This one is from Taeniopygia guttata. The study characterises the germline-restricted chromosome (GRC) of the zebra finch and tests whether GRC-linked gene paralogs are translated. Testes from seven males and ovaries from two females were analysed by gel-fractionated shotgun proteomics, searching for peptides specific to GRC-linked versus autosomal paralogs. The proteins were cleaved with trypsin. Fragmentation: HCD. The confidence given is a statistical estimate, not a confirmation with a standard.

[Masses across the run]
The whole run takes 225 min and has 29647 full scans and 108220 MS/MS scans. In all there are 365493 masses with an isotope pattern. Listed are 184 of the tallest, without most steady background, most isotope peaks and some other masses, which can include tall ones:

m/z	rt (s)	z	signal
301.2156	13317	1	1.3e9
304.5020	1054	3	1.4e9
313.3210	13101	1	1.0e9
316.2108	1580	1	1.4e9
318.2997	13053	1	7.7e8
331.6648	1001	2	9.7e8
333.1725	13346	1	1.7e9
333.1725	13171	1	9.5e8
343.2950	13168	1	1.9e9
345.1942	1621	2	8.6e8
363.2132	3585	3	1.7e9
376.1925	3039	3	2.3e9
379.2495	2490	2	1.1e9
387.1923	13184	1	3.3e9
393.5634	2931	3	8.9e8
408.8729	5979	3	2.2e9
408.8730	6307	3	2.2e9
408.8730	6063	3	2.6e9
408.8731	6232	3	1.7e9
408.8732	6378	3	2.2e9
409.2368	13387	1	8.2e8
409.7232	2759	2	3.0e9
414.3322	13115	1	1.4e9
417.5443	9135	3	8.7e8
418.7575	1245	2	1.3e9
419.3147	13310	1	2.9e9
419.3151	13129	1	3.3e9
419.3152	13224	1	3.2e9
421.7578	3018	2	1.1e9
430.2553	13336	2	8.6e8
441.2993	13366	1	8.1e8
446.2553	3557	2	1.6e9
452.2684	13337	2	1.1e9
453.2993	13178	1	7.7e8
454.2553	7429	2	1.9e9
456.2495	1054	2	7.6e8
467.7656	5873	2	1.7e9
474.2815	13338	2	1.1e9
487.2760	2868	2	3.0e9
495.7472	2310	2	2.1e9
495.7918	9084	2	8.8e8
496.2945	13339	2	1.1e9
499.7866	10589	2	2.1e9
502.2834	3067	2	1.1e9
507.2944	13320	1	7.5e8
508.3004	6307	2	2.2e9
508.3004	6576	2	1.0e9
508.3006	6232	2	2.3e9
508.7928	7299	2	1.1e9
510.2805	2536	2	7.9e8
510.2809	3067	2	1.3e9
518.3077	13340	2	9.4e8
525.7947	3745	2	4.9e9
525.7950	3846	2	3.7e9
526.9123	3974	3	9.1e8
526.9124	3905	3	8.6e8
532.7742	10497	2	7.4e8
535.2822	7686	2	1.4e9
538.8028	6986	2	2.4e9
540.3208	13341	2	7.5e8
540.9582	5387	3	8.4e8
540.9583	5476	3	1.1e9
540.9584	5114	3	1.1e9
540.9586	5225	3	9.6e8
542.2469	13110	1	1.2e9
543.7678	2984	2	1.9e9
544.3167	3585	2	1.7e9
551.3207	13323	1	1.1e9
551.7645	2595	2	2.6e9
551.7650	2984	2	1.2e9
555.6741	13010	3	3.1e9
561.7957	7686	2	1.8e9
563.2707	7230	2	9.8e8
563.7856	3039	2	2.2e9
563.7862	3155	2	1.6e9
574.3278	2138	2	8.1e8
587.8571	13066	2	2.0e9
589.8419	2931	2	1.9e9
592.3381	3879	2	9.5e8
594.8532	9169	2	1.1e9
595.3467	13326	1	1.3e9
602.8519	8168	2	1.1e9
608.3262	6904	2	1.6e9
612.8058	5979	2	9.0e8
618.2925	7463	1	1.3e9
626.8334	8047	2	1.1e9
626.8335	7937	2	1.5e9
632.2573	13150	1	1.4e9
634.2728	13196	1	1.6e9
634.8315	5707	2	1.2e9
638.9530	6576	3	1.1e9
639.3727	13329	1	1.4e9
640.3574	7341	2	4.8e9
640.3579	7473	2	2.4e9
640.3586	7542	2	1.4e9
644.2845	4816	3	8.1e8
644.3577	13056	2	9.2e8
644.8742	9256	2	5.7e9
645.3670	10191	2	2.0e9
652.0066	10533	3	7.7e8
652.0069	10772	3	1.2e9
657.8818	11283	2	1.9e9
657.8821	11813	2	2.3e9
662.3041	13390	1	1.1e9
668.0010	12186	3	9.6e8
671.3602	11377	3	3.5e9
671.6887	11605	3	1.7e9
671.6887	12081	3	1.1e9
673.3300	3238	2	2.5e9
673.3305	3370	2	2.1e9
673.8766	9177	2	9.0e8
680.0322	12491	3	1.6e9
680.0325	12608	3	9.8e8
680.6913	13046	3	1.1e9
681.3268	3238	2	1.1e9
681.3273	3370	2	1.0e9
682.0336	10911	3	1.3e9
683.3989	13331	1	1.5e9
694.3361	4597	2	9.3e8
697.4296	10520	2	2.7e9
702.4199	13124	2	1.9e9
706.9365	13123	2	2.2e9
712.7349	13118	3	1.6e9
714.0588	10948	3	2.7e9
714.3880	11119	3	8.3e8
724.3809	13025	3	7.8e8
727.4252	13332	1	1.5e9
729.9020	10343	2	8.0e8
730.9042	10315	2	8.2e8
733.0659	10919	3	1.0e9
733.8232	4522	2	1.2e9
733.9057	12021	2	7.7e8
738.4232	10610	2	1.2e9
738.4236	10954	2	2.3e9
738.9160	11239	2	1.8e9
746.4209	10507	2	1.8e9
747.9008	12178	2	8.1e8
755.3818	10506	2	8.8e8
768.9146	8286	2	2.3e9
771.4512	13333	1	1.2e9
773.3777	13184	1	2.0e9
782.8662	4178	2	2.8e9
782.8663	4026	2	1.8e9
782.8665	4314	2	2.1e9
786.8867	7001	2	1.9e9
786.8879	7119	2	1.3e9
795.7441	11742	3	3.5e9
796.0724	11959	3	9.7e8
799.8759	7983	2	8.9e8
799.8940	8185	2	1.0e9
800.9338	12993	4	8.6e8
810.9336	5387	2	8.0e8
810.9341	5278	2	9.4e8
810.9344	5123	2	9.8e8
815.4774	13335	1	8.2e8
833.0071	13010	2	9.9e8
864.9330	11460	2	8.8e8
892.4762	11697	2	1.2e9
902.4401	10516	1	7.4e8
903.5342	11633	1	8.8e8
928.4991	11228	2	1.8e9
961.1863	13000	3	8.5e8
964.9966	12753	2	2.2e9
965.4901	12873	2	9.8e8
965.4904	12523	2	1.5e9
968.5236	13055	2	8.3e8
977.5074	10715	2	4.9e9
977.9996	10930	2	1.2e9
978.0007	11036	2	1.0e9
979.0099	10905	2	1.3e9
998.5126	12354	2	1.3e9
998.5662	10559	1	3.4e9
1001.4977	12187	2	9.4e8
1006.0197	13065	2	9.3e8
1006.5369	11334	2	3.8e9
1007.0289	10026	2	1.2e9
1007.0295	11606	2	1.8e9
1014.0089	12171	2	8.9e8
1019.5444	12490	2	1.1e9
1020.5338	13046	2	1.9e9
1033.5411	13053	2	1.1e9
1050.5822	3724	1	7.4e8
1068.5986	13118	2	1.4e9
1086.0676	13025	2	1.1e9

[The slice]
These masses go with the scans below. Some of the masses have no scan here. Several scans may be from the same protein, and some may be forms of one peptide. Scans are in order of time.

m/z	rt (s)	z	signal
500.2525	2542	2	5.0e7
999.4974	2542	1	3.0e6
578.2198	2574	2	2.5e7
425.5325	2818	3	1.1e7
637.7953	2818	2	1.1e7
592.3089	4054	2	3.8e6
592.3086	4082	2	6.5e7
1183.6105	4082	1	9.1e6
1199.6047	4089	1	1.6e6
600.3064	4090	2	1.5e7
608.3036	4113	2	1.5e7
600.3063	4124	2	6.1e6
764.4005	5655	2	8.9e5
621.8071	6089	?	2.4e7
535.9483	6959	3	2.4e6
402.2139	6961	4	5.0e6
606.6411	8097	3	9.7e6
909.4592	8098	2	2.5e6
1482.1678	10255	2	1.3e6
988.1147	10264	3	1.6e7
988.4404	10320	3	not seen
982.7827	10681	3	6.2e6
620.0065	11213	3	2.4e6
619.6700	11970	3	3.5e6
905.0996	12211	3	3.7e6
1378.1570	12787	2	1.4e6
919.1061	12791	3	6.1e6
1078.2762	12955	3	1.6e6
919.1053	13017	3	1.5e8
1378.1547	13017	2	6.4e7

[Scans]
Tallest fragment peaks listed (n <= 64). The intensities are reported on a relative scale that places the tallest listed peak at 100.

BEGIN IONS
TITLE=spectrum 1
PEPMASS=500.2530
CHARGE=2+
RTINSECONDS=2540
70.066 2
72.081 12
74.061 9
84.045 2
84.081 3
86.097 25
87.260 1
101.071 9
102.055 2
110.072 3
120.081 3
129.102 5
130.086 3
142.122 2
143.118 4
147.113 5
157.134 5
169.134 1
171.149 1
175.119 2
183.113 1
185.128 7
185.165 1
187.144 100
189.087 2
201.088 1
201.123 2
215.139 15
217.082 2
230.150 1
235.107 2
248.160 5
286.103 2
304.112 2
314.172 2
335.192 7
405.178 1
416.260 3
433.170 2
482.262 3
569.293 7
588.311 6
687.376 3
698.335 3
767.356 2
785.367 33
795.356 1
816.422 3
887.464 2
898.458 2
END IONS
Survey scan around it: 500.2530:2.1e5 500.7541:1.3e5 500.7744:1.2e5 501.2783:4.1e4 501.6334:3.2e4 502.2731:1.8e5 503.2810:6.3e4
Assigned peaks: 147.11 [y1] | 248.16 [y2] | 335.19 [y3] | 482.26 [y4] | 569.29 [y5] | 698.34 [y6] | 785.37 [y7] | 898.46 [y8] | 215.14 [b2] | 129.10 [y1-H2O] | 130.09 [y1-NH3] | 230.15 [y2-H2O] | 767.36 [y7-H2O] | 74.06 [a1] | 187.14 [a2] | 183.11 [internal-LS-H2O] | 189.09 [internal-ST] | 201.12 [internal-LS] | 217.08 [internal-SE] | 235.11 [internal-SF] | 286.10 [internal-SES-H2O] | 304.11 [internal-SES] | 84.05 [imm E-H2O] | 84.08 [imm K-NH3] | 86.10 [imm L/I] | 102.06 [imm E] | 120.08 [imm F]
Sequence: TLSESFSTK (confidence 0.99)
Source protein: CD9 antigen (CD9, H0ZNU5)

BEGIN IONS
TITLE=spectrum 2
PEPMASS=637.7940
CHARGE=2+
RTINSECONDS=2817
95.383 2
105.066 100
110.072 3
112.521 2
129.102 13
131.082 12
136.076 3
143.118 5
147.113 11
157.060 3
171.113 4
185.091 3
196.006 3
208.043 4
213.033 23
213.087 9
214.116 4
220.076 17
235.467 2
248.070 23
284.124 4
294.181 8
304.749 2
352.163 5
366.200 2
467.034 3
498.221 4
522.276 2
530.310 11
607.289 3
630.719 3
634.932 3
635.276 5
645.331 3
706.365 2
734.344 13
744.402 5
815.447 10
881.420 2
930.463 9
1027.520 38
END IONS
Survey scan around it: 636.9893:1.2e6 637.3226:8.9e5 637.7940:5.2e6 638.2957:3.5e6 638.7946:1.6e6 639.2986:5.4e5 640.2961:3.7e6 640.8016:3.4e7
Assigned peaks: 147.11 [y1] | 294.18 [y2] | 530.31 [y4] | 645.33 [y5] | 744.40 [y6] | 815.45 [y7] | 930.46 [y8] | 1027.52 [y9] | 248.07 [b2] | 129.10 [y1-H2O] | 220.08 [a2] | 284.12 [internal-PDA] | 352.16 [internal-VDH] | 498.22 [internal-PDAVD] | 635.28 [internal-PDAVDH] | 110.07 [imm H]
Sequence: SC(cam)PDAVDHVFK (confidence 0.99)
Source protein: CD9 antigen (CD9, H0ZNU5)

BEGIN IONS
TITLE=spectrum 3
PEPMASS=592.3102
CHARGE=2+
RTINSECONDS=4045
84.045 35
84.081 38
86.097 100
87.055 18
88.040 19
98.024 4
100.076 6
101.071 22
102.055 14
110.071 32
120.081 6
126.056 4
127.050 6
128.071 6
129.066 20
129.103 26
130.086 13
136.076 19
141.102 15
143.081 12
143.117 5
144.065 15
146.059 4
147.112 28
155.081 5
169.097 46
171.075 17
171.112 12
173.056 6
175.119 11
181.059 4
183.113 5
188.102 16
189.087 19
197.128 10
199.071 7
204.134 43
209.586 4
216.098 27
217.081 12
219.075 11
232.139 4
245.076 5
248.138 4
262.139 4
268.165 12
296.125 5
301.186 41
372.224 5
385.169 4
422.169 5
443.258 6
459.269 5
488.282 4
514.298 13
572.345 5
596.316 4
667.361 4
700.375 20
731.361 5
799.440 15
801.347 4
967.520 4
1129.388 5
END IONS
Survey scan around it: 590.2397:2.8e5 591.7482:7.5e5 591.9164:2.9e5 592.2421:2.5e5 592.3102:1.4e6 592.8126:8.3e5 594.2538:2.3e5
Assigned peaks: 147.11 [y1] | 204.13 [y2] | 301.19 [y3] | 372.22 [y4] | 443.26 [y5] | 514.30 [y6] | 700.38 [y7] | 799.44 [y8] | 967.52 [y10] | 217.08 [b2] | 385.17 [b4] | 129.10 [y1-H2O] | 130.09 [y1-NH3] | 199.07 [b2-H2O] | 296.13 [b3-H2O] | 88.04 [a1] | 189.09 [a2] | 268.17 [internal-PAV] | 596.32 [internal-PAVWAA] | 84.08 [imm K-NH3]
Sequence: DTPAVWAAAPGK (confidence 0.99)
Source protein: Profilin (PFN1, A0A674GL26)

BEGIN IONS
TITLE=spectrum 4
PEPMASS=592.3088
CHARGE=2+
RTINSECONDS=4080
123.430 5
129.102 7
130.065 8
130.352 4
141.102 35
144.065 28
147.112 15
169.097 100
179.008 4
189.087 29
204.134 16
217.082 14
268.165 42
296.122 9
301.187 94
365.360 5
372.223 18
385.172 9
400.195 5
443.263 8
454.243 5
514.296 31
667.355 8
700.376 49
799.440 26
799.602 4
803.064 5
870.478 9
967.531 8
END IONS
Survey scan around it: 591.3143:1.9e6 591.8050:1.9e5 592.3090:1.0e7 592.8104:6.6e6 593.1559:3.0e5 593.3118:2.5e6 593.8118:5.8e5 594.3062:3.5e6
Same precursor as scan 3. Shared peaks include scan 3's y2, y3, y4, y5, y6, y7, y8 and y10.
Assigned peaks: 147.11 [y1] | 204.13 [y2] | 301.19 [y3] | 372.22 [y4] | 443.26 [y5] | 514.30 [y6] | 700.38 [y7] | 799.44 [y8] | 870.48 [y9] | 967.53 [y10] | 217.08 [b2] | 385.17 [b4] | 129.10 [y1-H2O] | 296.12 [b3-H2O] | 189.09 [a2] | 141.10 [internal-PA-CO] | 169.10 [internal-PA] | 268.17 [internal-PAV] | 400.20 [internal-WAAA] | 454.24 [internal-PAVW]
Sequence: DTPAVWAAAPGK (confidence 0.99)
Source protein: Profilin (PFN1, A0A674GL26)

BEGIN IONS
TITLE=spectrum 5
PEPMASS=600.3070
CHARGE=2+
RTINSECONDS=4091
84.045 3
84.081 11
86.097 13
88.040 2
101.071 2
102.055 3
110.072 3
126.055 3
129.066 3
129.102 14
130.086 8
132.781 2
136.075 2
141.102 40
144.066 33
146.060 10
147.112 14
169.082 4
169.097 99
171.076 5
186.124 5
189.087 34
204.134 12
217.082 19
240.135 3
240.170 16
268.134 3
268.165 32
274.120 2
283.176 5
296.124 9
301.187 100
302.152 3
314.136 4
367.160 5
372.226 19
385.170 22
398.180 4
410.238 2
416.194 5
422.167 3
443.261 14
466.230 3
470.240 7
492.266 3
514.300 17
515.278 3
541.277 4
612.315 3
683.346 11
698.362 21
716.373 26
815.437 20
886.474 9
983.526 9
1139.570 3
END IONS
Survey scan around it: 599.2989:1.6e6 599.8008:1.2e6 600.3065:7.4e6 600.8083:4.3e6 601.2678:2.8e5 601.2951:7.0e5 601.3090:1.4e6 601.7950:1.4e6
Relative to scan 3, this peptide measures about 15.99 Da heavier. The peaks in common include that scan's b2, b4, y1, y2, y3, y4, y5 and y6. Shifted by that mass: that scan's y7 to 716.37, y8 to 815.44, y10 to 983.53.
Assigned peaks: 147.11 [y1] | 204.13 [y2] | 301.19 [y3] | 372.23 [y4] | 443.26 [y5] | 514.30 [y6] | 716.37 [y7] | 815.44 [y8] | 886.47 [y9] | 983.53 [y10] | 492.27 [y10(2+)] | 217.08 [b2] | 314.14 [b3] | 385.17 [b4] | 129.10 [y1-H2O] | 130.09 [y1-NH3] | 186.12 [y2-H2O] | 283.18 [y3-H2O] | 296.12 [b3-H2O] | 367.16 [b4-H2O] | 466.23 [b5-H2O] | 88.04 [a1] | 189.09 [a2] | 141.10 [internal-PA-CO] | 169.10 [internal-PA] | 240.14 [internal-AAP] | 268.17 [internal-PAV] | 274.12 [internal-W(ox)A] | 302.15 [internal-VW(ox)] | 416.19 [internal-W(ox)AAA] | 470.24 [internal-PAVW(ox)] | 541.28 [internal-PAVW(ox)A] | 612.32 [internal-PAVW(ox)AA] | 84.08 [imm K-NH3]
Sequence: DTPAVW(ox)AAAPGK (confidence 0.90)
Source protein: Profilin (PFN1, A0A674GL26)

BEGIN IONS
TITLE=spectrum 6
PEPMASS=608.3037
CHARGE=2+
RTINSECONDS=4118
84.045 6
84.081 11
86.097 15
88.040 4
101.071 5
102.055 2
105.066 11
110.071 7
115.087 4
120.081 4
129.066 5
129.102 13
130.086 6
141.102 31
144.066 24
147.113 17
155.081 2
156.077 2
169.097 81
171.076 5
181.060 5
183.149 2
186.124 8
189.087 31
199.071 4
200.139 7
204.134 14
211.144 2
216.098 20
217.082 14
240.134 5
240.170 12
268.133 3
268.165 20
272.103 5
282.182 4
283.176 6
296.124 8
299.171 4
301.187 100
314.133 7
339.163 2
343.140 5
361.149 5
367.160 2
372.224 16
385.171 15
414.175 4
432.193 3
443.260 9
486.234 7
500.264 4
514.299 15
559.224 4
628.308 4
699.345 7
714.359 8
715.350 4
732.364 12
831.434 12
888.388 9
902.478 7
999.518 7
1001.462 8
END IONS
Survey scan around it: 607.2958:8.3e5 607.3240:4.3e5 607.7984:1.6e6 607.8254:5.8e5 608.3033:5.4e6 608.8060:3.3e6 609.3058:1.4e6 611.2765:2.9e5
Compared with scan 3, the neutral mass is about 31.99 Da heavier. The peaks in common include scan 3's b2, b4, y1, y2, y3, y4, y5 and y6. Shifted by that mass: scan 3's y7 to 732.36, y8 to 831.43, y10 to 999.52.
Assigned peaks: 147.11 [y1] | 204.13 [y2] | 301.19 [y3] | 372.22 [y4] | 443.26 [y5] | 514.30 [y6] | 732.36 [y7] | 831.43 [y8] | 902.48 [y9] | 999.52 [y10] | 500.26 [y10(2+)] | 217.08 [b2] | 314.13 [b3] | 385.17 [b4] | 129.10 [y1-H2O] | 130.09 [y1-NH3] | 186.12 [y2-H2O] | 283.18 [y3-H2O] | 715.35 [y7-NH3] | 199.07 [b2-H2O] | 296.12 [b3-H2O] | 367.16 [b4-H2O] | 88.04 [a1] | 189.09 [a2] | 141.10 [internal-PA-CO] | 155.08 [internal-PG] | 169.10 [internal-PA] | 240.13 [internal-AAP] | 268.17 [internal-PAV] | 361.15 [internal-W(diox)AA] | 486.23 [internal-PAVW(diox)] | 628.31 [internal-PAVW(diox)AA] | 84.08 [imm K-NH3]
Sequence: DTPAVW(diox)AAAPGK (confidence 0.90)
Source protein: Profilin (PFN1, A0A674GL26)

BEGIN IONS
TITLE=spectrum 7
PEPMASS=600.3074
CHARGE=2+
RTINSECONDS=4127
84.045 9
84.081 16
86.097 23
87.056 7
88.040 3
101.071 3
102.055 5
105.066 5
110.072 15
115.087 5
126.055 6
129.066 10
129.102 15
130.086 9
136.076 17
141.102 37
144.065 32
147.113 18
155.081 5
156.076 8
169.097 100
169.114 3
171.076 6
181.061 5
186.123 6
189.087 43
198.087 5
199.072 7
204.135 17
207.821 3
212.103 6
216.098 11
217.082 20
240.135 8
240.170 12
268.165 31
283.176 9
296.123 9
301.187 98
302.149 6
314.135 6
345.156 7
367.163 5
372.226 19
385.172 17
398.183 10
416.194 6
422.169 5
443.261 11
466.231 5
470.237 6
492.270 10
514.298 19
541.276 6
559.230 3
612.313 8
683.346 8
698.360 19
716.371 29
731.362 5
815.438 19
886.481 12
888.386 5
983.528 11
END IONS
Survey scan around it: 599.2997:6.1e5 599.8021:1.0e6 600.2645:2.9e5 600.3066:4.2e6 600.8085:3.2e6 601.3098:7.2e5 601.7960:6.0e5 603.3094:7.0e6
The same precursor as scan 5. Recurring here: scan 5's y4, y5, y6, y7, y8, y9, y10 and y10(2+).
Assigned peaks: 147.11 [y1] | 204.14 [y2] | 301.19 [y3] | 372.23 [y4] | 443.26 [y5] | 514.30 [y6] | 716.37 [y7] | 815.44 [y8] | 886.48 [y9] | 983.53 [y10] | 492.27 [y10(2+)] | 217.08 [b2] | 314.14 [b3] | 385.17 [b4] | 129.10 [y1-H2O] | 130.09 [y1-NH3] | 186.12 [y2-H2O] | 283.18 [y3-H2O] | 199.07 [b2-H2O] | 296.12 [b3-H2O] | 367.16 [b4-H2O] | 466.23 [b5-H2O] | 88.04 [a1] | 189.09 [a2] | 141.10 [internal-PA-CO] | 155.08 [internal-PG] | 169.10 [internal-PA] | 240.14 [internal-AAP] | 268.17 [internal-PAV] | 302.15 [internal-VW(ox)] | 345.16 [internal-W(ox)AA] | 416.19 [internal-W(ox)AAA] | 470.24 [internal-PAVW(ox)] | 541.28 [internal-PAVW(ox)A] | 612.31 [internal-PAVW(ox)AA] | 84.08 [imm K-NH3]
Sequence: DTPAVW(ox)AAAPGK (confidence 0.90)
Source protein: Profilin (PFN1, A0A674GL26)

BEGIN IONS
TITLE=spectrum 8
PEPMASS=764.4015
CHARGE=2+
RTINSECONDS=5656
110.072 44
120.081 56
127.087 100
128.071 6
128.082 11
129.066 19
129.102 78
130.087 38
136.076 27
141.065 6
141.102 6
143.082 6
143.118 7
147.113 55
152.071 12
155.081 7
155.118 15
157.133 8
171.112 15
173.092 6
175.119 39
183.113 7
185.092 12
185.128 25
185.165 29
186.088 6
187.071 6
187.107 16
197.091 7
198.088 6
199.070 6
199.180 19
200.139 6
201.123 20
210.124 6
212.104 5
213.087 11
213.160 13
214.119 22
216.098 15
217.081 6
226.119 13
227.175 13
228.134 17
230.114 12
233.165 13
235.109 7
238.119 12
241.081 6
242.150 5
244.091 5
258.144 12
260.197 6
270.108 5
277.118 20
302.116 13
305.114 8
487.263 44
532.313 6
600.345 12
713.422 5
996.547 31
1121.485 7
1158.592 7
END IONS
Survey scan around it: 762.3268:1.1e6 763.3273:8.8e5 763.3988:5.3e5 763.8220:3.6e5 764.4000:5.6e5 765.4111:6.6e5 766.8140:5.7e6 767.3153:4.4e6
Assigned peaks: 175.12 [y1] | 487.26 [y5] | 600.35 [y6] | 713.42 [y7] | 1158.59 [y11] | 185.13 [b2] | 242.15 [b3] | 157.13 [a2]
Sequence: LAGQGC(cam)DLIIPTGGR (confidence 0.90)
Source protein: ARF interacting protein 1 (ARFIP1, A0A674H8E3)

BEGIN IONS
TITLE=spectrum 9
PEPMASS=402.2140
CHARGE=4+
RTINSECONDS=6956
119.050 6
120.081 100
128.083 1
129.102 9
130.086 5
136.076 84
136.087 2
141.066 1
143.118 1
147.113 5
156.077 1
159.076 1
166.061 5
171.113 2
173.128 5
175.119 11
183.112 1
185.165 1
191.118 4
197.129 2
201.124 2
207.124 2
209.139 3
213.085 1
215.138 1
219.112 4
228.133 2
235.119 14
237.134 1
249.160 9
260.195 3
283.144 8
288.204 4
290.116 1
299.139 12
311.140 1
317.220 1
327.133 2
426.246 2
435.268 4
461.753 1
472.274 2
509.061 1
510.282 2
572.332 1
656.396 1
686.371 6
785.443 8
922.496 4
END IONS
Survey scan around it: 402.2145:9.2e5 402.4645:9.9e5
Assigned peaks: 175.12 [y1] | 288.20 [y2] | 435.27 [y3] | 572.33 [y4] | 686.37 [y5] | 785.44 [y6] | 922.50 [y7] | 461.75 [y7(2+)] | 510.28 [y8(2+)] | 311.14 [b2] | 283.14 [a2] | 207.12 [internal-PH-CO] | 209.14 [internal-HV-CO] | 235.12 [internal-PH] | 237.13 [internal-HV] | 299.14 [internal-YY-CO] | 327.13 [internal-YY] | 120.08 [imm F] | 136.08 [imm Y]
Sequence: FYYLPHVNHFIR (confidence 0.99)
Source protein: Large ribosomal subunit protein uL29m (B5FYE0)

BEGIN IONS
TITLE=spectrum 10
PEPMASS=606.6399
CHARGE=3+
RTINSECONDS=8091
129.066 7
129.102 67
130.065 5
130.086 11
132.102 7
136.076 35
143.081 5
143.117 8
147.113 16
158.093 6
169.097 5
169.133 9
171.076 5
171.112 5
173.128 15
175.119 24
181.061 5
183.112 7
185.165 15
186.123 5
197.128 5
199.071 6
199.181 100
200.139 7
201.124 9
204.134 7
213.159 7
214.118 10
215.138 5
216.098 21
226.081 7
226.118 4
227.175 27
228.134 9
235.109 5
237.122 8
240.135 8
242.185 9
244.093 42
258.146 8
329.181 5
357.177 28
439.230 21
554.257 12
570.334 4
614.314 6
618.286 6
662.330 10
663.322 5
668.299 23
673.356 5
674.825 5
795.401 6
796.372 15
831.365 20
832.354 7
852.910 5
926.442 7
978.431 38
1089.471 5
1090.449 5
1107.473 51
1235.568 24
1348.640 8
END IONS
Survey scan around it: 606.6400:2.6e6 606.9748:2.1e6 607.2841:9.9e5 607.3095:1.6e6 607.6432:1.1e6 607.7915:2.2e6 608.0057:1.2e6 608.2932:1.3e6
Assigned peaks: 175.12 [y1] | 439.23 [y3] | 554.26 [y4] | 668.30 [y5] | 831.37 [y6] | 978.43 [y7] | 1107.47 [y8] | 1235.57 [y9] | 618.29 [y9(2+)] | 1348.64 [y10] | 674.83 [y10(2+)] | 796.37 [y12(2+)] | 852.91 [y13(2+)] | 227.18 [b2] | 158.09 [y1-NH3] | 1089.47 [y8-H2O] | 1090.45 [y8-NH3] | 199.18 [a2] | 200.14 [internal-IN-CO] | 216.10 [internal-NE-CO] | 226.08 [internal-NE-H2O] | 228.13 [internal-IN] | 240.14 [internal-KE-H2O] | 242.19 [internal-LK] | 244.09 [internal-NE] | 258.15 [internal-KE] | 357.18 [internal-INE] | 136.08 [imm Y]
Sequence: IINELKEFYNDTYR (confidence 0.99)
Source protein: CD9 antigen (CD9, H0ZNU5)

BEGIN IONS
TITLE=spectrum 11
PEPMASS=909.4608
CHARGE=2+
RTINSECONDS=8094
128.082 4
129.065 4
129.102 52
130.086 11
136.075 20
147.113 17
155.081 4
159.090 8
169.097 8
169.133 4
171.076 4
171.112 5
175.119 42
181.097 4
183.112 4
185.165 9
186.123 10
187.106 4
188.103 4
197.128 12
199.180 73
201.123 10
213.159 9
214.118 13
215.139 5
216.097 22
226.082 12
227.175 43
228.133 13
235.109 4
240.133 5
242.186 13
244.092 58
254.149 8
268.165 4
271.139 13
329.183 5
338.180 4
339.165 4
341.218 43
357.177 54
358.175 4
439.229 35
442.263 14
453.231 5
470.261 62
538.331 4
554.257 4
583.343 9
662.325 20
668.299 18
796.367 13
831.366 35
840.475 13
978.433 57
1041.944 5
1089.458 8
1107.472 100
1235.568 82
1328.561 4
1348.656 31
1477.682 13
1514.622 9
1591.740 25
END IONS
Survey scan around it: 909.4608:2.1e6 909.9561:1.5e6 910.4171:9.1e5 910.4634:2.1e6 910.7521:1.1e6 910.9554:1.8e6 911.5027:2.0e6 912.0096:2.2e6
Same neutral mass as scan 10, at another charge and at about the same time. Recurring here: scan 10's y4, y5, y6, y7, y8, y9, y10 and y12(2+).
Assigned peaks: 175.12 [y1] | 338.18 [y2] | 439.23 [y3] | 554.26 [y4] | 668.30 [y5] | 831.37 [y6] | 978.43 [y7] | 1107.47 [y8] | 1235.57 [y9] | 1348.66 [y10] | 1477.68 [y11] | 1591.74 [y12] | 796.37 [y12(2+)] | 227.18 [b2] | 341.22 [b3] | 470.26 [b4] | 583.34 [b5] | 840.48 [b7] | 1089.46 [y8-H2O] | 453.23 [b4-NH3] | 199.18 [a2] | 442.26 [a4] | 216.10 [internal-NE-CO] | 226.08 [internal-NE-H2O] | 228.13 [internal-IN] | 242.19 [internal-LK] | 244.09 [internal-NE] | 339.17 [internal-INE-H2O] | 357.18 [internal-INE] | 136.08 [imm Y]
Sequence: IINELKEFYNDTYR (confidence 0.99)
Source protein: CD9 antigen (CD9, H0ZNU5)

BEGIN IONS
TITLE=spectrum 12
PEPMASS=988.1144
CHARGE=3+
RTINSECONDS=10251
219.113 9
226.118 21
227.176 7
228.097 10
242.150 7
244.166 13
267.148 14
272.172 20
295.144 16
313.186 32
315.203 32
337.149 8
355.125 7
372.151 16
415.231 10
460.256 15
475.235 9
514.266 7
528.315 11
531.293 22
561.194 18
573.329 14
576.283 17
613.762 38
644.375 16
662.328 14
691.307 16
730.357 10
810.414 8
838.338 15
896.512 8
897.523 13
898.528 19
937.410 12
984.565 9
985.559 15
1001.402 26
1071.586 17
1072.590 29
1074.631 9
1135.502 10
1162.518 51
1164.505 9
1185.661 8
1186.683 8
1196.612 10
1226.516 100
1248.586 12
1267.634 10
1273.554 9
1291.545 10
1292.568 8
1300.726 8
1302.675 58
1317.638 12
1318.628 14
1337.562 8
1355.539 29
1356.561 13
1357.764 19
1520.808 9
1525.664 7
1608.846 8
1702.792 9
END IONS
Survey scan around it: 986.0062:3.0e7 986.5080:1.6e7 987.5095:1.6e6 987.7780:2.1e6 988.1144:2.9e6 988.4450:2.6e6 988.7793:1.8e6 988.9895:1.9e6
Assigned peaks: 315.20 [y3] | 475.24 [y4] | 576.28 [y5] | 691.31 [y6] | 838.34 [y7] | 1001.40 [y8] | 1226.52 [y10] | 613.76 [y10(2+)] | 313.19 [b3] | 460.26 [b4] | 531.29 [b5] | 644.38 [b6] | 1135.50 [b10] | 1248.59 [b11] | 337.15 [y6-H2O(2+)] | 937.41 [y8-CH4SO] | 1162.52 [y10-CH4SO] | 514.27 [b5-NH3]
Sequence: ALQFALNC(cam)C(cam)GLSGTIEPQYM(ox)DTC(cam)PAK as its M+1 isotope (confidence 0.98)
Source protein: CD9 antigen (CD9, H0ZNU5)

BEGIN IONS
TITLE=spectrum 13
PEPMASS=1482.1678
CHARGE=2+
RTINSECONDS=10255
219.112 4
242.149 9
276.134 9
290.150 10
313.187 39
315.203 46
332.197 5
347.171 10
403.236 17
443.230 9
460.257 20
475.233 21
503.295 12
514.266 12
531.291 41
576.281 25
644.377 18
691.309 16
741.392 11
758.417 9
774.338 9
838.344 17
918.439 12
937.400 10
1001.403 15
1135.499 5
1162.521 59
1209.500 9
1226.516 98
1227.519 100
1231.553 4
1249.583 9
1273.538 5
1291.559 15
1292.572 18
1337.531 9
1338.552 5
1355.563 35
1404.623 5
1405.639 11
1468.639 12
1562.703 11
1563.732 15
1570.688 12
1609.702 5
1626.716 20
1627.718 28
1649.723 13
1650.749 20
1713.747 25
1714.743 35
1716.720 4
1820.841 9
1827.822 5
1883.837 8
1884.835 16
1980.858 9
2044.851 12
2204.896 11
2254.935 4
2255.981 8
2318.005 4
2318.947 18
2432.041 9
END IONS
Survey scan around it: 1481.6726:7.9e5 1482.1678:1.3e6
Assigned peaks: 315.20 [y3] | 475.23 [y4] | 576.28 [y5] | 691.31 [y6] | 838.34 [y7] | 1001.40 [y8] | 1226.52 [y10] | 1355.56 [y11] | 1468.64 [y12] | 1626.72 [y14] | 1713.75 [y15] | 1883.84 [y17] | 313.19 [b3] | 460.26 [b4] | 531.29 [b5] | 644.38 [b6] | 758.42 [b7] | 918.44 [b8] | 1135.50 [b10] | 1162.52 [y10-CH4SO] | 1209.50 [y10-NH3] | 1291.56 [y11-CH4SO] | 1609.70 [y14-NH3] | 443.23 [b4-NH3] | 514.27 [b5-NH3] | 741.39 [b7-NH3] | 1231.55 [b11-NH3] | 503.30 [a5] | 219.11 [internal-FA] | 242.15 [internal-LQ] | 276.13 [internal-QF] | 332.20 [internal-FAL] | 347.17 [internal-QFA] | 1227.52 [y10 13C] | 1292.57 [y11-CH4SO 13C] | 1627.72 [y14 13C] | 1714.74 [y15 13C] | 1884.84 [y17 13C]
Sequence: ALQFALNC(cam)C(cam)GLSGTIEPQYM(ox)DTC(cam)PAK as its M+2 isotope (confidence 0.90) / ALQFALNC(cam)C(cam)GLSGTIEPQ(deam)YM(ox)DTC(cam)PAK as its M+1 isotope (confidence 0.05)
Source protein: CD9 antigen (CD9, H0ZNU5)

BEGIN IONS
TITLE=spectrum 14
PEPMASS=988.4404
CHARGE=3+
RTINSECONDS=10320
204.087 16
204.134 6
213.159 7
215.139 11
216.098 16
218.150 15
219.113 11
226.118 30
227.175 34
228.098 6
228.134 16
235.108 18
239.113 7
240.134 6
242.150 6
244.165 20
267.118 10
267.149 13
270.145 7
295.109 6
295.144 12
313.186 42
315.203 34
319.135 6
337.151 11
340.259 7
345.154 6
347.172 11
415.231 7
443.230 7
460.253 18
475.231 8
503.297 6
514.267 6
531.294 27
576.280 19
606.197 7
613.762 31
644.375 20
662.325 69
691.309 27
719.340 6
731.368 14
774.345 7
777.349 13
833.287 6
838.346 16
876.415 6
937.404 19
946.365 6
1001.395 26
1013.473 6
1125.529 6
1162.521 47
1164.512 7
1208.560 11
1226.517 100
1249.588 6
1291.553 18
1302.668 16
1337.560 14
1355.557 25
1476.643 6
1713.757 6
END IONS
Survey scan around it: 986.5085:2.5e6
Assigned peaks: 218.15 [y2] | 315.20 [y3] | 475.23 [y4] | 576.28 [y5] | 691.31 [y6] | 838.35 [y7] | 1001.40 [y8] | 1226.52 [y10] | 613.76 [y10(2+)] | 1355.56 [y11] | 1713.76 [y15] | 313.19 [b3] | 460.25 [b4] | 531.29 [b5] | 644.38 [b6] | 1249.59 [b11] | 337.15 [y6-H2O(2+)] | 774.35 [y7-CH4SO] | 937.40 [y8-CH4SO] | 1162.52 [y10-CH4SO] | 1291.55 [y11-CH4SO] | 1337.56 [y11-H2O] | 443.23 [b4-NH3] | 514.27 [b5-NH3] | 1476.64 [b14-H2O] | 503.30 [a5] | 215.14 [internal-TI] | 219.11 [internal-FA] | 226.12 [internal-PQ] | 242.15 [internal-LQ] | 347.17 [internal-QFA]
Sequence: ALQFALN(deam)C(cam)C(cam)GLSGTIEPQYM(ox)DTC(cam)PAK as its M+1 isotope (confidence 0.85) / other (confidence 0.15)
Source protein: CD9 antigen (CD9, H0ZNU5)

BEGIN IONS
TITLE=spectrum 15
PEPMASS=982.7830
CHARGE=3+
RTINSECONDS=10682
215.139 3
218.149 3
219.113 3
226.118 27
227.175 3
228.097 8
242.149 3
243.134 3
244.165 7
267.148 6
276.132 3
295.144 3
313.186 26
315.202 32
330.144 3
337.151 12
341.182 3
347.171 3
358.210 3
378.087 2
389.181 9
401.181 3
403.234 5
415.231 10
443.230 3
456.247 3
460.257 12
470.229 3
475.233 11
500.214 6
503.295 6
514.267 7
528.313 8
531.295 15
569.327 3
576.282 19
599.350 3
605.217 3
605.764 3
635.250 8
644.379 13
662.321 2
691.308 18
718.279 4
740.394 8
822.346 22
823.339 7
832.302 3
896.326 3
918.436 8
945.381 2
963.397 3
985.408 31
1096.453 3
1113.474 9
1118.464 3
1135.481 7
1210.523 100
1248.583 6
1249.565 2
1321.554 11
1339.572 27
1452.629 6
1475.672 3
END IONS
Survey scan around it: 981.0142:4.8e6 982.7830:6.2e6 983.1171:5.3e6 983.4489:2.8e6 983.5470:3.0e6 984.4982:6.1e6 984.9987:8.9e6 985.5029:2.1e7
Assigned peaks: 218.15 [y2] | 315.20 [y3] | 475.23 [y4] | 576.28 [y5] | 691.31 [y6] | 822.35 [y7] | 985.41 [y8] | 1113.47 [y9] | 1210.52 [y10] | 605.76 [y10(2+)] | 1339.57 [y11] | 1452.63 [y12] | 313.19 [b3] | 460.26 [b4] | 531.30 [b5] | 644.38 [b6] | 918.44 [b8] | 1135.48 [b10] | 1248.58 [b11] | 337.15 [y6-H2O(2+)] | 1096.45 [y9-NH3] | 1321.55 [y11-H2O] | 443.23 [b4-NH3] | 514.27 [b5-NH3] | 1118.46 [b10-NH3] | 1475.67 [b14-H2O] | 503.30 [a5] | 215.14 [internal-TI] | 219.11 [internal-FA] | 226.12 [internal-PQ] | 242.15 [internal-LQ] | 243.13 [internal-IE] | 276.13 [internal-QF] | 347.17 [internal-QFA] | 378.09 [internal-C(cam)C(cam)G] | 389.18 [internal-PQY] | 635.25 [internal-PQYMD]
Sequence: ALQFALNC(cam)C(cam)GLSGTIEPQYMDTC(cam)PAK as its M+1 isotope (confidence 0.99)
Source protein: CD9 antigen (CD9, H0ZNU5)

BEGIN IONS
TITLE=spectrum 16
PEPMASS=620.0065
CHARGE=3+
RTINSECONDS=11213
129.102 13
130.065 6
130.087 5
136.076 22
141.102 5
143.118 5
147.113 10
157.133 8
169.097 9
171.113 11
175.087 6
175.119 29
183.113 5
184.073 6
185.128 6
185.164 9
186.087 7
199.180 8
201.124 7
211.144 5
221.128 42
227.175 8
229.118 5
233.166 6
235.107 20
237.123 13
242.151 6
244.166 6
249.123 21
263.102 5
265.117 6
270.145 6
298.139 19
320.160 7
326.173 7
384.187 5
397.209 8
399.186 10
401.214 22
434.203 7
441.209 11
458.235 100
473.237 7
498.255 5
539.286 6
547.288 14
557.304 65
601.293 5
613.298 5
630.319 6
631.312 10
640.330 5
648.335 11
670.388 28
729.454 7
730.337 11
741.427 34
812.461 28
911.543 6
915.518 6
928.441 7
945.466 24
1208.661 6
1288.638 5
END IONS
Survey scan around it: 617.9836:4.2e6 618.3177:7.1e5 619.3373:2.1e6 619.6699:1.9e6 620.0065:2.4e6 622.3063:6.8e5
Assigned peaks: 175.12 [y1] | 401.21 [y3] | 458.24 [y4] | 557.30 [y5] | 670.39 [y6] | 741.43 [y7] | 812.46 [y8] | 1208.66 [y12] | 249.12 [b2] | 320.16 [b3] | 434.20 [b4] | 547.29 [b5] | 648.34 [b6] | 945.47 [b9] | 384.19 [y3-NH3] | 441.21 [y4-NH3] | 630.32 [b6-H2O] | 631.31 [b6-NH3] | 928.44 [b9-NH3] | 221.13 [a2] | 141.10 [internal-PA-CO] | 143.12 [internal-VA-CO] | 157.13 [internal-AL-CO] | 169.10 [internal-PA] | 171.11 [internal-VA] | 185.13 [internal-AL] | 186.09 [internal-AN] | 201.12 [internal-EV-CO] | 229.12 [internal-EV] | 242.15 [internal-VAA] | 270.15 [internal-TPA] | 298.14 [internal-PAE] | 397.21 [internal-PAEV] | 399.19 [internal-TPAE] | 539.29 [internal-PAEVAA]
Sequence: TFANITPAEVAALVGPER as its M+2 isotope (confidence 0.99)
Source protein: Profilin (PFN1, A0A674GL26)

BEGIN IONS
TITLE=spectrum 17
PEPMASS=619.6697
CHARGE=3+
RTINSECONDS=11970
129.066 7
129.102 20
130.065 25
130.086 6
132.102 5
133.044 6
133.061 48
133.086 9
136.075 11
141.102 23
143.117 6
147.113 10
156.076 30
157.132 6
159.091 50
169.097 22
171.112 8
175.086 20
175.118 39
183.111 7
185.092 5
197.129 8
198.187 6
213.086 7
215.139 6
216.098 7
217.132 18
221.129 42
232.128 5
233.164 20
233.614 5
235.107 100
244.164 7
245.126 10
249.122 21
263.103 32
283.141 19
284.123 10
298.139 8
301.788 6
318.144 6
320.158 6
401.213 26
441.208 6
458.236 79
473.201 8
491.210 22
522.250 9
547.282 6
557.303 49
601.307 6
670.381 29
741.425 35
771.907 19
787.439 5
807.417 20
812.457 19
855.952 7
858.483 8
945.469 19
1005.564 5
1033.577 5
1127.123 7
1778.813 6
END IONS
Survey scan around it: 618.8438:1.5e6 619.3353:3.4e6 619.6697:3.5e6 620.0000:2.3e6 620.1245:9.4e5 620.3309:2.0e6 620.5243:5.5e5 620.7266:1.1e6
Assigned peaks: 175.12 [y1] | 401.21 [y3] | 458.24 [y4] | 557.30 [y5] | 670.38 [y6] | 741.43 [y7] | 812.46 [y8] | 249.12 [b2] | 320.16 [b3] | 547.28 [b5] | 945.47 [b9] | 441.21 [y4-NH3] | 221.13 [a2] | 284.12 [internal-GPE] | 298.14 [internal-PAE]
Sequence: TFANITPAEVAALVGPER as its M+1 isotope (confidence 0.99)
Source protein: Profilin (PFN1, A0A674GL26)

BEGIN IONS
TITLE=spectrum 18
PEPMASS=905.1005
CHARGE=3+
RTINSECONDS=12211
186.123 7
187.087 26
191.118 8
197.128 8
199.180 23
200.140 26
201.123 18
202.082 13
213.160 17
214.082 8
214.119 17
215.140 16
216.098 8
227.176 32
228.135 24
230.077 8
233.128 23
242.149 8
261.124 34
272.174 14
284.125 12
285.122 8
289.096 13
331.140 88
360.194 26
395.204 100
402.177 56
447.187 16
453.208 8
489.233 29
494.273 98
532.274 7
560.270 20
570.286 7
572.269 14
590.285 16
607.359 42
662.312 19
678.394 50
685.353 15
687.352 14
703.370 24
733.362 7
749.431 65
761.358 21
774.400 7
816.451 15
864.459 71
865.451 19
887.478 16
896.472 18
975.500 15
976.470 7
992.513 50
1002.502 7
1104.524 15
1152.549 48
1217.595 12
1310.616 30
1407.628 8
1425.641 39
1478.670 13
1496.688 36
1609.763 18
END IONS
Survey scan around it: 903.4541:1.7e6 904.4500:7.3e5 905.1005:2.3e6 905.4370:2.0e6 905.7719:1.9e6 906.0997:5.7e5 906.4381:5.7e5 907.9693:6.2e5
Assigned peaks: 395.20 [y3] | 494.27 [y4] | 607.36 [y5] | 678.39 [y6] | 749.43 [y7] | 864.46 [y8] | 992.51 [y9] | 1152.55 [y10] | 1310.62 [y12] | 1425.64 [y13] | 1496.69 [y14] | 1609.76 [y15] | 331.14 [b3] | 402.18 [b4] | 761.36 [b7] | 1407.63 [y13-H2O] | 1478.67 [y14-H2O] | 733.36 [a7] | 197.13 [internal-TL-H2O] | 199.18 [internal-LL-CO] | 213.16 [internal-IV] | 215.14 [internal-TL] | 227.18 [internal-LL] | 233.13 [internal-PY-CO] | 261.12 [internal-PY] | 289.10 [internal-C(cam)Q] | 360.19 [internal-PYV] | 489.23 [internal-PYVE] | 590.29 [internal-PYVET] | 703.37 [internal-PYVETL]
Sequence: SGWAPYVETLLADGTC(cam)QDAAIVGYR (confidence 0.99)
Source protein: Profilin (PFN1, A0A674GL26)

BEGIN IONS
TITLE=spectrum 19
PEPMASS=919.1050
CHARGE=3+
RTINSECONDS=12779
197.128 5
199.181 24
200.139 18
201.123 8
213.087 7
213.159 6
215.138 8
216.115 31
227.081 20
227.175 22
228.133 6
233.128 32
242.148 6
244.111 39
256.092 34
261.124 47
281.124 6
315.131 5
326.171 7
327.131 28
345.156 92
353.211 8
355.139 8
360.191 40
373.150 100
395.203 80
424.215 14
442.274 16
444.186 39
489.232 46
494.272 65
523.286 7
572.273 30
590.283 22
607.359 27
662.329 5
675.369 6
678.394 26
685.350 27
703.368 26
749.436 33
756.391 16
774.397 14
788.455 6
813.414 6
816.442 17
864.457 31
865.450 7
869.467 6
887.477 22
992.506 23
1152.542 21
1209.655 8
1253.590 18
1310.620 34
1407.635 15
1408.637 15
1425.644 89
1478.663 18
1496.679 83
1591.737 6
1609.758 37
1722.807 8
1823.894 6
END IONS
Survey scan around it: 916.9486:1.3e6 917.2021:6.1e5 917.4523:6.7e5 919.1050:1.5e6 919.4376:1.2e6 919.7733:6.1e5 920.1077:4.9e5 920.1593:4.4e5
Compared with scan 18, the neutral mass is about 42.01 Da heavier. Shared peaks include that scan's y7, y8, y9, y10, y12, y13, y14 and y15. Shifted by that mass: scan 18's b3 to 373.15, b4 to 444.19.
Assigned peaks: 395.20 [y3] | 494.27 [y4] | 607.36 [y5] | 678.39 [y6] | 749.44 [y7] | 864.46 [y8] | 992.51 [y9] | 1152.54 [y10] | 1253.59 [y11] | 1310.62 [y12] | 1425.64 [y13] | 1496.68 [y14] | 1609.76 [y15] | 1823.89 [y17] | 373.15 [b3] | 444.19 [b4] | 424.22 [y8-NH3(2+)] | 1407.64 [y13-H2O] | 1478.66 [y14-H2O] | 1591.74 [y15-H2O] | 355.14 [b3-H2O] | 345.16 [a3] | 197.13 [internal-TL-H2O] | 199.18 [internal-LL-CO] | 213.16 [internal-IV] | 215.14 [internal-TL] | 227.18 [internal-LL] | 233.13 [internal-PY-CO] | 261.12 [internal-PY] | 315.13 [internal-QDA] | 360.19 [internal-PYV] | 489.23 [internal-PYVE] | 590.28 [internal-PYVET] | 703.37 [internal-PYVETL] | 1408.64 [y13-H2O 13C]
Sequence: (ac)-SGWAPYVETLLADGTC(cam)QDAAIVGYR (confidence 0.99)
Source protein: Profilin (PFN1, A0A674GL26)

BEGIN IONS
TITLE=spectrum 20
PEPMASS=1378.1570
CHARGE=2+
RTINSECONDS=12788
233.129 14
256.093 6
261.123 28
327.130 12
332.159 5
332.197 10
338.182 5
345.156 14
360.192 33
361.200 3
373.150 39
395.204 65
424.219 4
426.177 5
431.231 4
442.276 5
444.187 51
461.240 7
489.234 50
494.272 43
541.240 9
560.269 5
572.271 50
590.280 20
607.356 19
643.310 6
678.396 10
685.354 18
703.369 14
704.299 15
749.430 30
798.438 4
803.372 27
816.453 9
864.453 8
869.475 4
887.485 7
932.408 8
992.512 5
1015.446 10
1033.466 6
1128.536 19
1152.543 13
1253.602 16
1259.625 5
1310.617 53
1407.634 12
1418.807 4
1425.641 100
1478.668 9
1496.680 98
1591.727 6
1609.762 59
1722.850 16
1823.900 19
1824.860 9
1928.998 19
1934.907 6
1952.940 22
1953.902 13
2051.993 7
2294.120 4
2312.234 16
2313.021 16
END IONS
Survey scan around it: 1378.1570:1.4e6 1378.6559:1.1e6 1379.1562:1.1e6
The same neutral mass as scan 19, in a different charge state and at about the same time. The peaks in common include scan 19's y9, y10, y11, y12, y13, y14, y15 and y17.
Assigned peaks: 338.18 [y2] | 395.20 [y3] | 494.27 [y4] | 607.36 [y5] | 678.40 [y6] | 749.43 [y7] | 864.45 [y8] | 992.51 [y9] | 1152.54 [y10] | 1253.60 [y11] | 1310.62 [y12] | 1425.64 [y13] | 1496.68 [y14] | 1609.76 [y15] | 1722.85 [y16] | 1823.90 [y17] | 1952.94 [y18] | 2051.99 [y19] | 373.15 [b3] | 444.19 [b4] | 541.24 [b5] | 704.30 [b6] | 803.37 [b7] | 932.41 [b8] | 1033.47 [b9] | 1259.63 [b11] | 1407.63 [y13-H2O] | 1478.67 [y14-H2O] | 1934.91 [y18-H2O] | 2294.12 [y21-H2O] | 426.18 [b4-H2O] | 1015.45 [b9-H2O] | 1128.54 [b10-H2O] | 345.16 [a3] | 233.13 [internal-PY-CO] | 261.12 [internal-PY] | 332.16 [internal-APY] | 360.19 [internal-PYV] | 431.23 [internal-APYV] | 489.23 [internal-PYVE] | 590.28 [internal-PYVET] | 703.37 [internal-PYVETL]
Sequence: (ac)-SGWAPYVETLLADGTC(cam)QDAAIVGYR (confidence 0.99)
Source protein: Profilin (PFN1, A0A674GL26)

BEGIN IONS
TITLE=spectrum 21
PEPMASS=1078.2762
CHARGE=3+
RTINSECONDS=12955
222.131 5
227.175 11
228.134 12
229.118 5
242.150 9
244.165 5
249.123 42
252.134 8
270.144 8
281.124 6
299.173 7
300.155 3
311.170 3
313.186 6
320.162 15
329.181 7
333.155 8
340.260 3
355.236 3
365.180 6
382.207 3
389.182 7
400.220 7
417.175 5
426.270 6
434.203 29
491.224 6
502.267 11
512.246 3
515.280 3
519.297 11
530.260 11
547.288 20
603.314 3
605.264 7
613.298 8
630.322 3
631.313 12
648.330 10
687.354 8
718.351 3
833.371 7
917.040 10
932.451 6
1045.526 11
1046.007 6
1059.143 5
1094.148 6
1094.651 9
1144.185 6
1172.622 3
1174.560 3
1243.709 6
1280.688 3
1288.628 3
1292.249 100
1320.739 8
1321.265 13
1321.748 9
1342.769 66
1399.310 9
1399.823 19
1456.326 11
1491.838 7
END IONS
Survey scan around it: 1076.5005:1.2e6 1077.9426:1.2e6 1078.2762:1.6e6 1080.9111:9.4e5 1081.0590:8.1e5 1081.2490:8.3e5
Assigned peaks: 917.04 [y18(2+)] | 1094.15 [y22(2+)] | 1243.71 [y25(2+)] | 1292.25 [y26(2+)] | 1342.77 [y27(2+)] | 1399.31 [y28(2+)] | 1456.33 [y29(2+)] | 1491.84 [y30(2+)] | 249.12 [b2] | 320.16 [b3] | 434.20 [b4] | 547.29 [b5] | 648.33 [b6] | 417.18 [b4-NH3] | 530.26 [b5-NH3] | 630.32 [b6-H2O] | 631.31 [b6-NH3] | 227.18 [internal-LL] | 228.13 [internal-NI] | 229.12 [internal-EV] | 242.15 [internal-VAA] | 252.13 [internal-TPA-H2O] | 270.14 [internal-TPA] | 299.17 [internal-ANI] | 300.16 [internal-AEV] | 311.17 [internal-NIT-H2O] | 329.18 [internal-NIT] | 333.16 [internal-FAN] | 400.22 [internal-ANIT] | 1094.65 [y22(2+) 13C] | 1399.82 [y28(2+) 13C]
Sequence: TFANITPAEVAALVGPERGPLLVQGLTLGGLR as its M+2 isotope (confidence 0.90)
Source protein: Profilin (PFN1, A0A674GL26)

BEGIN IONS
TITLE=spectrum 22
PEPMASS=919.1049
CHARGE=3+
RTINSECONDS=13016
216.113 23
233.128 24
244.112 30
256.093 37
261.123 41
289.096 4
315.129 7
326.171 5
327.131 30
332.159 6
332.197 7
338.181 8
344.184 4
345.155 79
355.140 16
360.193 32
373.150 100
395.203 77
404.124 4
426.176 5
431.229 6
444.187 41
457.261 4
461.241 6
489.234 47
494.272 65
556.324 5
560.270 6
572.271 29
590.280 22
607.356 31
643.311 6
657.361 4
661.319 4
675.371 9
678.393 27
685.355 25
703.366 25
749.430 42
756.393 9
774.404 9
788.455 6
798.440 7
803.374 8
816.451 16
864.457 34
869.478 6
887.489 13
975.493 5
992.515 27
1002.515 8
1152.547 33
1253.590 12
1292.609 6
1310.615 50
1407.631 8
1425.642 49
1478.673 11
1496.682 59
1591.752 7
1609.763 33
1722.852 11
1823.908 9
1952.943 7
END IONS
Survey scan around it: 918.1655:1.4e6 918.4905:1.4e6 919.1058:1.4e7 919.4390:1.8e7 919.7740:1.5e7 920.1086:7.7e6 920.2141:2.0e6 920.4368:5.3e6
Same precursor as scan 19, but 4 min later. Recurring here: that scan's y9, y10, y11, y12, y13, y14, y15 and y17.
Assigned peaks: 338.18 [y2] | 395.20 [y3] | 494.27 [y4] | 607.36 [y5] | 678.39 [y6] | 749.43 [y7] | 864.46 [y8] | 992.52 [y9] | 1152.55 [y10] | 1253.59 [y11] | 1310.62 [y12] | 1425.64 [y13] | 1496.68 [y14] | 1609.76 [y15] | 1722.85 [y16] | 1823.91 [y17] | 1952.94 [y18] | 373.15 [b3] | 444.19 [b4] | 803.37 [b7] | 975.49 [y9-NH3] | 1292.61 [y12-H2O] | 1407.63 [y13-H2O] | 1478.67 [y14-H2O] | 1591.75 [y15-H2O] | 355.14 [b3-H2O] | 426.18 [b4-H2O] | 345.16 [a3] | 233.13 [internal-PY-CO] | 261.12 [internal-PY] | 289.10 [internal-C(cam)Q] | 315.13 [internal-QDA] | 326.17 [internal-ETL-H2O] | 332.16 [internal-APY] | 344.18 [internal-ETL] | 360.19 [internal-PYV] | 404.12 [internal-C(cam)QD] | 431.23 [internal-APYV] | 489.23 [internal-PYVE] | 590.28 [internal-PYVET] | 703.37 [internal-PYVETL]
Sequence: (ac)-SGWAPYVETLLADGTC(cam)QDAAIVGYR (confidence 0.99)
Source protein: Profilin (PFN1, A0A674GL26)

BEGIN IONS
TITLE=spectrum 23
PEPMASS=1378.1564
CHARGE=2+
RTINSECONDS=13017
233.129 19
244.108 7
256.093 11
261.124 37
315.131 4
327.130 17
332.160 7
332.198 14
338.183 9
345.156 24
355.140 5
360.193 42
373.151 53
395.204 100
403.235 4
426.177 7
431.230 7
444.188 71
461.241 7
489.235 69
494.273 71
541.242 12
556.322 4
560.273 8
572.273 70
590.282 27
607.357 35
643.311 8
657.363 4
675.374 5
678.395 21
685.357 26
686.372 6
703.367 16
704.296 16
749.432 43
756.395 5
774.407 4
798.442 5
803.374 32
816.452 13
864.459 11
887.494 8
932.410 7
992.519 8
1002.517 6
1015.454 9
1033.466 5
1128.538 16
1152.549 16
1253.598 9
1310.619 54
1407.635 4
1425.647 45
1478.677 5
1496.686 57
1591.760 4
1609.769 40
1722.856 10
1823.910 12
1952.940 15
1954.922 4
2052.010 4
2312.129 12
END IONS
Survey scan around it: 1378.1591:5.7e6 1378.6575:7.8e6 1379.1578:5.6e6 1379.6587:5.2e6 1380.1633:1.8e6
Same precursor as scan 20, but 4 min later. Recurring here: scan 20's y12, y13, y14, y15, y16, y17, y18 and y19.
Assigned peaks: 338.18 [y2] | 395.20 [y3] | 494.27 [y4] | 607.36 [y5] | 678.40 [y6] | 749.43 [y7] | 864.46 [y8] | 992.52 [y9] | 1152.55 [y10] | 1253.60 [y11] | 1310.62 [y12] | 1425.65 [y13] | 1496.69 [y14] | 1609.77 [y15] | 1722.86 [y16] | 1823.91 [y17] | 1952.94 [y18] | 2052.01 [y19] | 2312.13 [y21] | 373.15 [b3] | 444.19 [b4] | 541.24 [b5] | 803.37 [b7] | 932.41 [b8] | 1033.47 [b9] | 1407.64 [y13-H2O] | 1478.68 [y14-H2O] | 1591.76 [y15-H2O] | 355.14 [b3-H2O] | 426.18 [b4-H2O] | 1015.45 [b9-H2O] | 1128.54 [b10-H2O] | 345.16 [a3] | 233.13 [internal-PY-CO] | 244.11 [internal-GW] | 261.12 [internal-PY] | 315.13 [internal-QDA] | 332.16 [internal-APY] | 360.19 [internal-PYV] | 431.23 [internal-APYV] | 489.24 [internal-PYVE] | 590.28 [internal-PYVET] | 703.37 [internal-PYVETL]
Sequence: (ac)-SGWAPYVETLLADGTC(cam)QDAAIVGYR (confidence 0.99)
Source protein: Profilin (PFN1, A0A674GL26)

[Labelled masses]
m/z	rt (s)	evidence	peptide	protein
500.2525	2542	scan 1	TLSESFSTK	CD9
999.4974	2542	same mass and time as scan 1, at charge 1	TLSESFSTK	CD9
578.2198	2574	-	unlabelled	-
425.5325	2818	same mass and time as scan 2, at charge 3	SC(cam)PDAVDHVFK	CD9
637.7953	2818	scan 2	SC(cam)PDAVDHVFK	CD9
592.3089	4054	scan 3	DTPAVWAAAPGK	PFN1
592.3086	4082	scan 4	DTPAVWAAAPGK	PFN1
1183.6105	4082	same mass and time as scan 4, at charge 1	DTPAVWAAAPGK	PFN1
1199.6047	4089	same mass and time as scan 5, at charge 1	DTPAVW(ox)AAAPGK	PFN1
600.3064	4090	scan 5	DTPAVW(ox)AAAPGK	PFN1
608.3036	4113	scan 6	DTPAVW(diox)AAAPGK	PFN1
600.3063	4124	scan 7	DTPAVW(ox)AAAPGK	PFN1
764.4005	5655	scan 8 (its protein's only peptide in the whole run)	LAGQGC(cam)DLIIPTGGR	ARFIP1 (rests on one peptide)
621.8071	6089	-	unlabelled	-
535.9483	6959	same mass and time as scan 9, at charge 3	FYYLPHVNHFIR	Large ribosomal subunit protein uL29m (B5FYE0)
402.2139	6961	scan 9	FYYLPHVNHFIR	Large ribosomal subunit protein uL29m (B5FYE0)
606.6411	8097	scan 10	IINELKEFYNDTYR	CD9
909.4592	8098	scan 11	IINELKEFYNDTYR	CD9
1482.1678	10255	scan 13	ALQFALNC(cam)C(cam)GLSGTIEPQYM(ox)DTC(cam)PAK as its M+2 isotope	CD9
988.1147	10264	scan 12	ALQFALNC(cam)C(cam)GLSGTIEPQYM(ox)DTC(cam)PAK as its M+1 isotope	CD9
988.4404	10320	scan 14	ALQFALN(deam)C(cam)C(cam)GLSGTIEPQYM(ox)DTC(cam)PAK as its M+1 isotope	CD9
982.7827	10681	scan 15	ALQFALNC(cam)C(cam)GLSGTIEPQYMDTC(cam)PAK as its M+1 isotope	CD9
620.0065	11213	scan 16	TFANITPAEVAALVGPER as its M+2 isotope	PFN1
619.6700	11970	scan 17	TFANITPAEVAALVGPER as its M+1 isotope	PFN1
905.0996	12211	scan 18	SGWAPYVETLLADGTC(cam)QDAAIVGYR	PFN1
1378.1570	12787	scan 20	(ac)-SGWAPYVETLLADGTC(cam)QDAAIVGYR	PFN1
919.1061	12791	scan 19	(ac)-SGWAPYVETLLADGTC(cam)QDAAIVGYR	PFN1
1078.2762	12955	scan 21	TFANITPAEVAALVGPERGPLLVQGLTLGGLR as its M+2 isotope	PFN1
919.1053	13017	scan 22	(ac)-SGWAPYVETLLADGTC(cam)QDAAIVGYR	PFN1
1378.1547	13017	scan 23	(ac)-SGWAPYVETLLADGTC(cam)QDAAIVGYR	PFN1

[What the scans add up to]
- Scans 1, 2, 10, 11, 12, 13, 14 and 15: 4 peptides of CD9 antigen (CD9, H0ZNU5). These scans cover residues 114-127 and 140-185 of its 302 residues.
- Scans 3, 4, 5, 6, 7, 16, 17, 18, 19, 20, 21, 22 and 23: 4 peptides of Profilin (PFN1, A0A674GL26). These scans cover residues 2-70 of its 140 residues.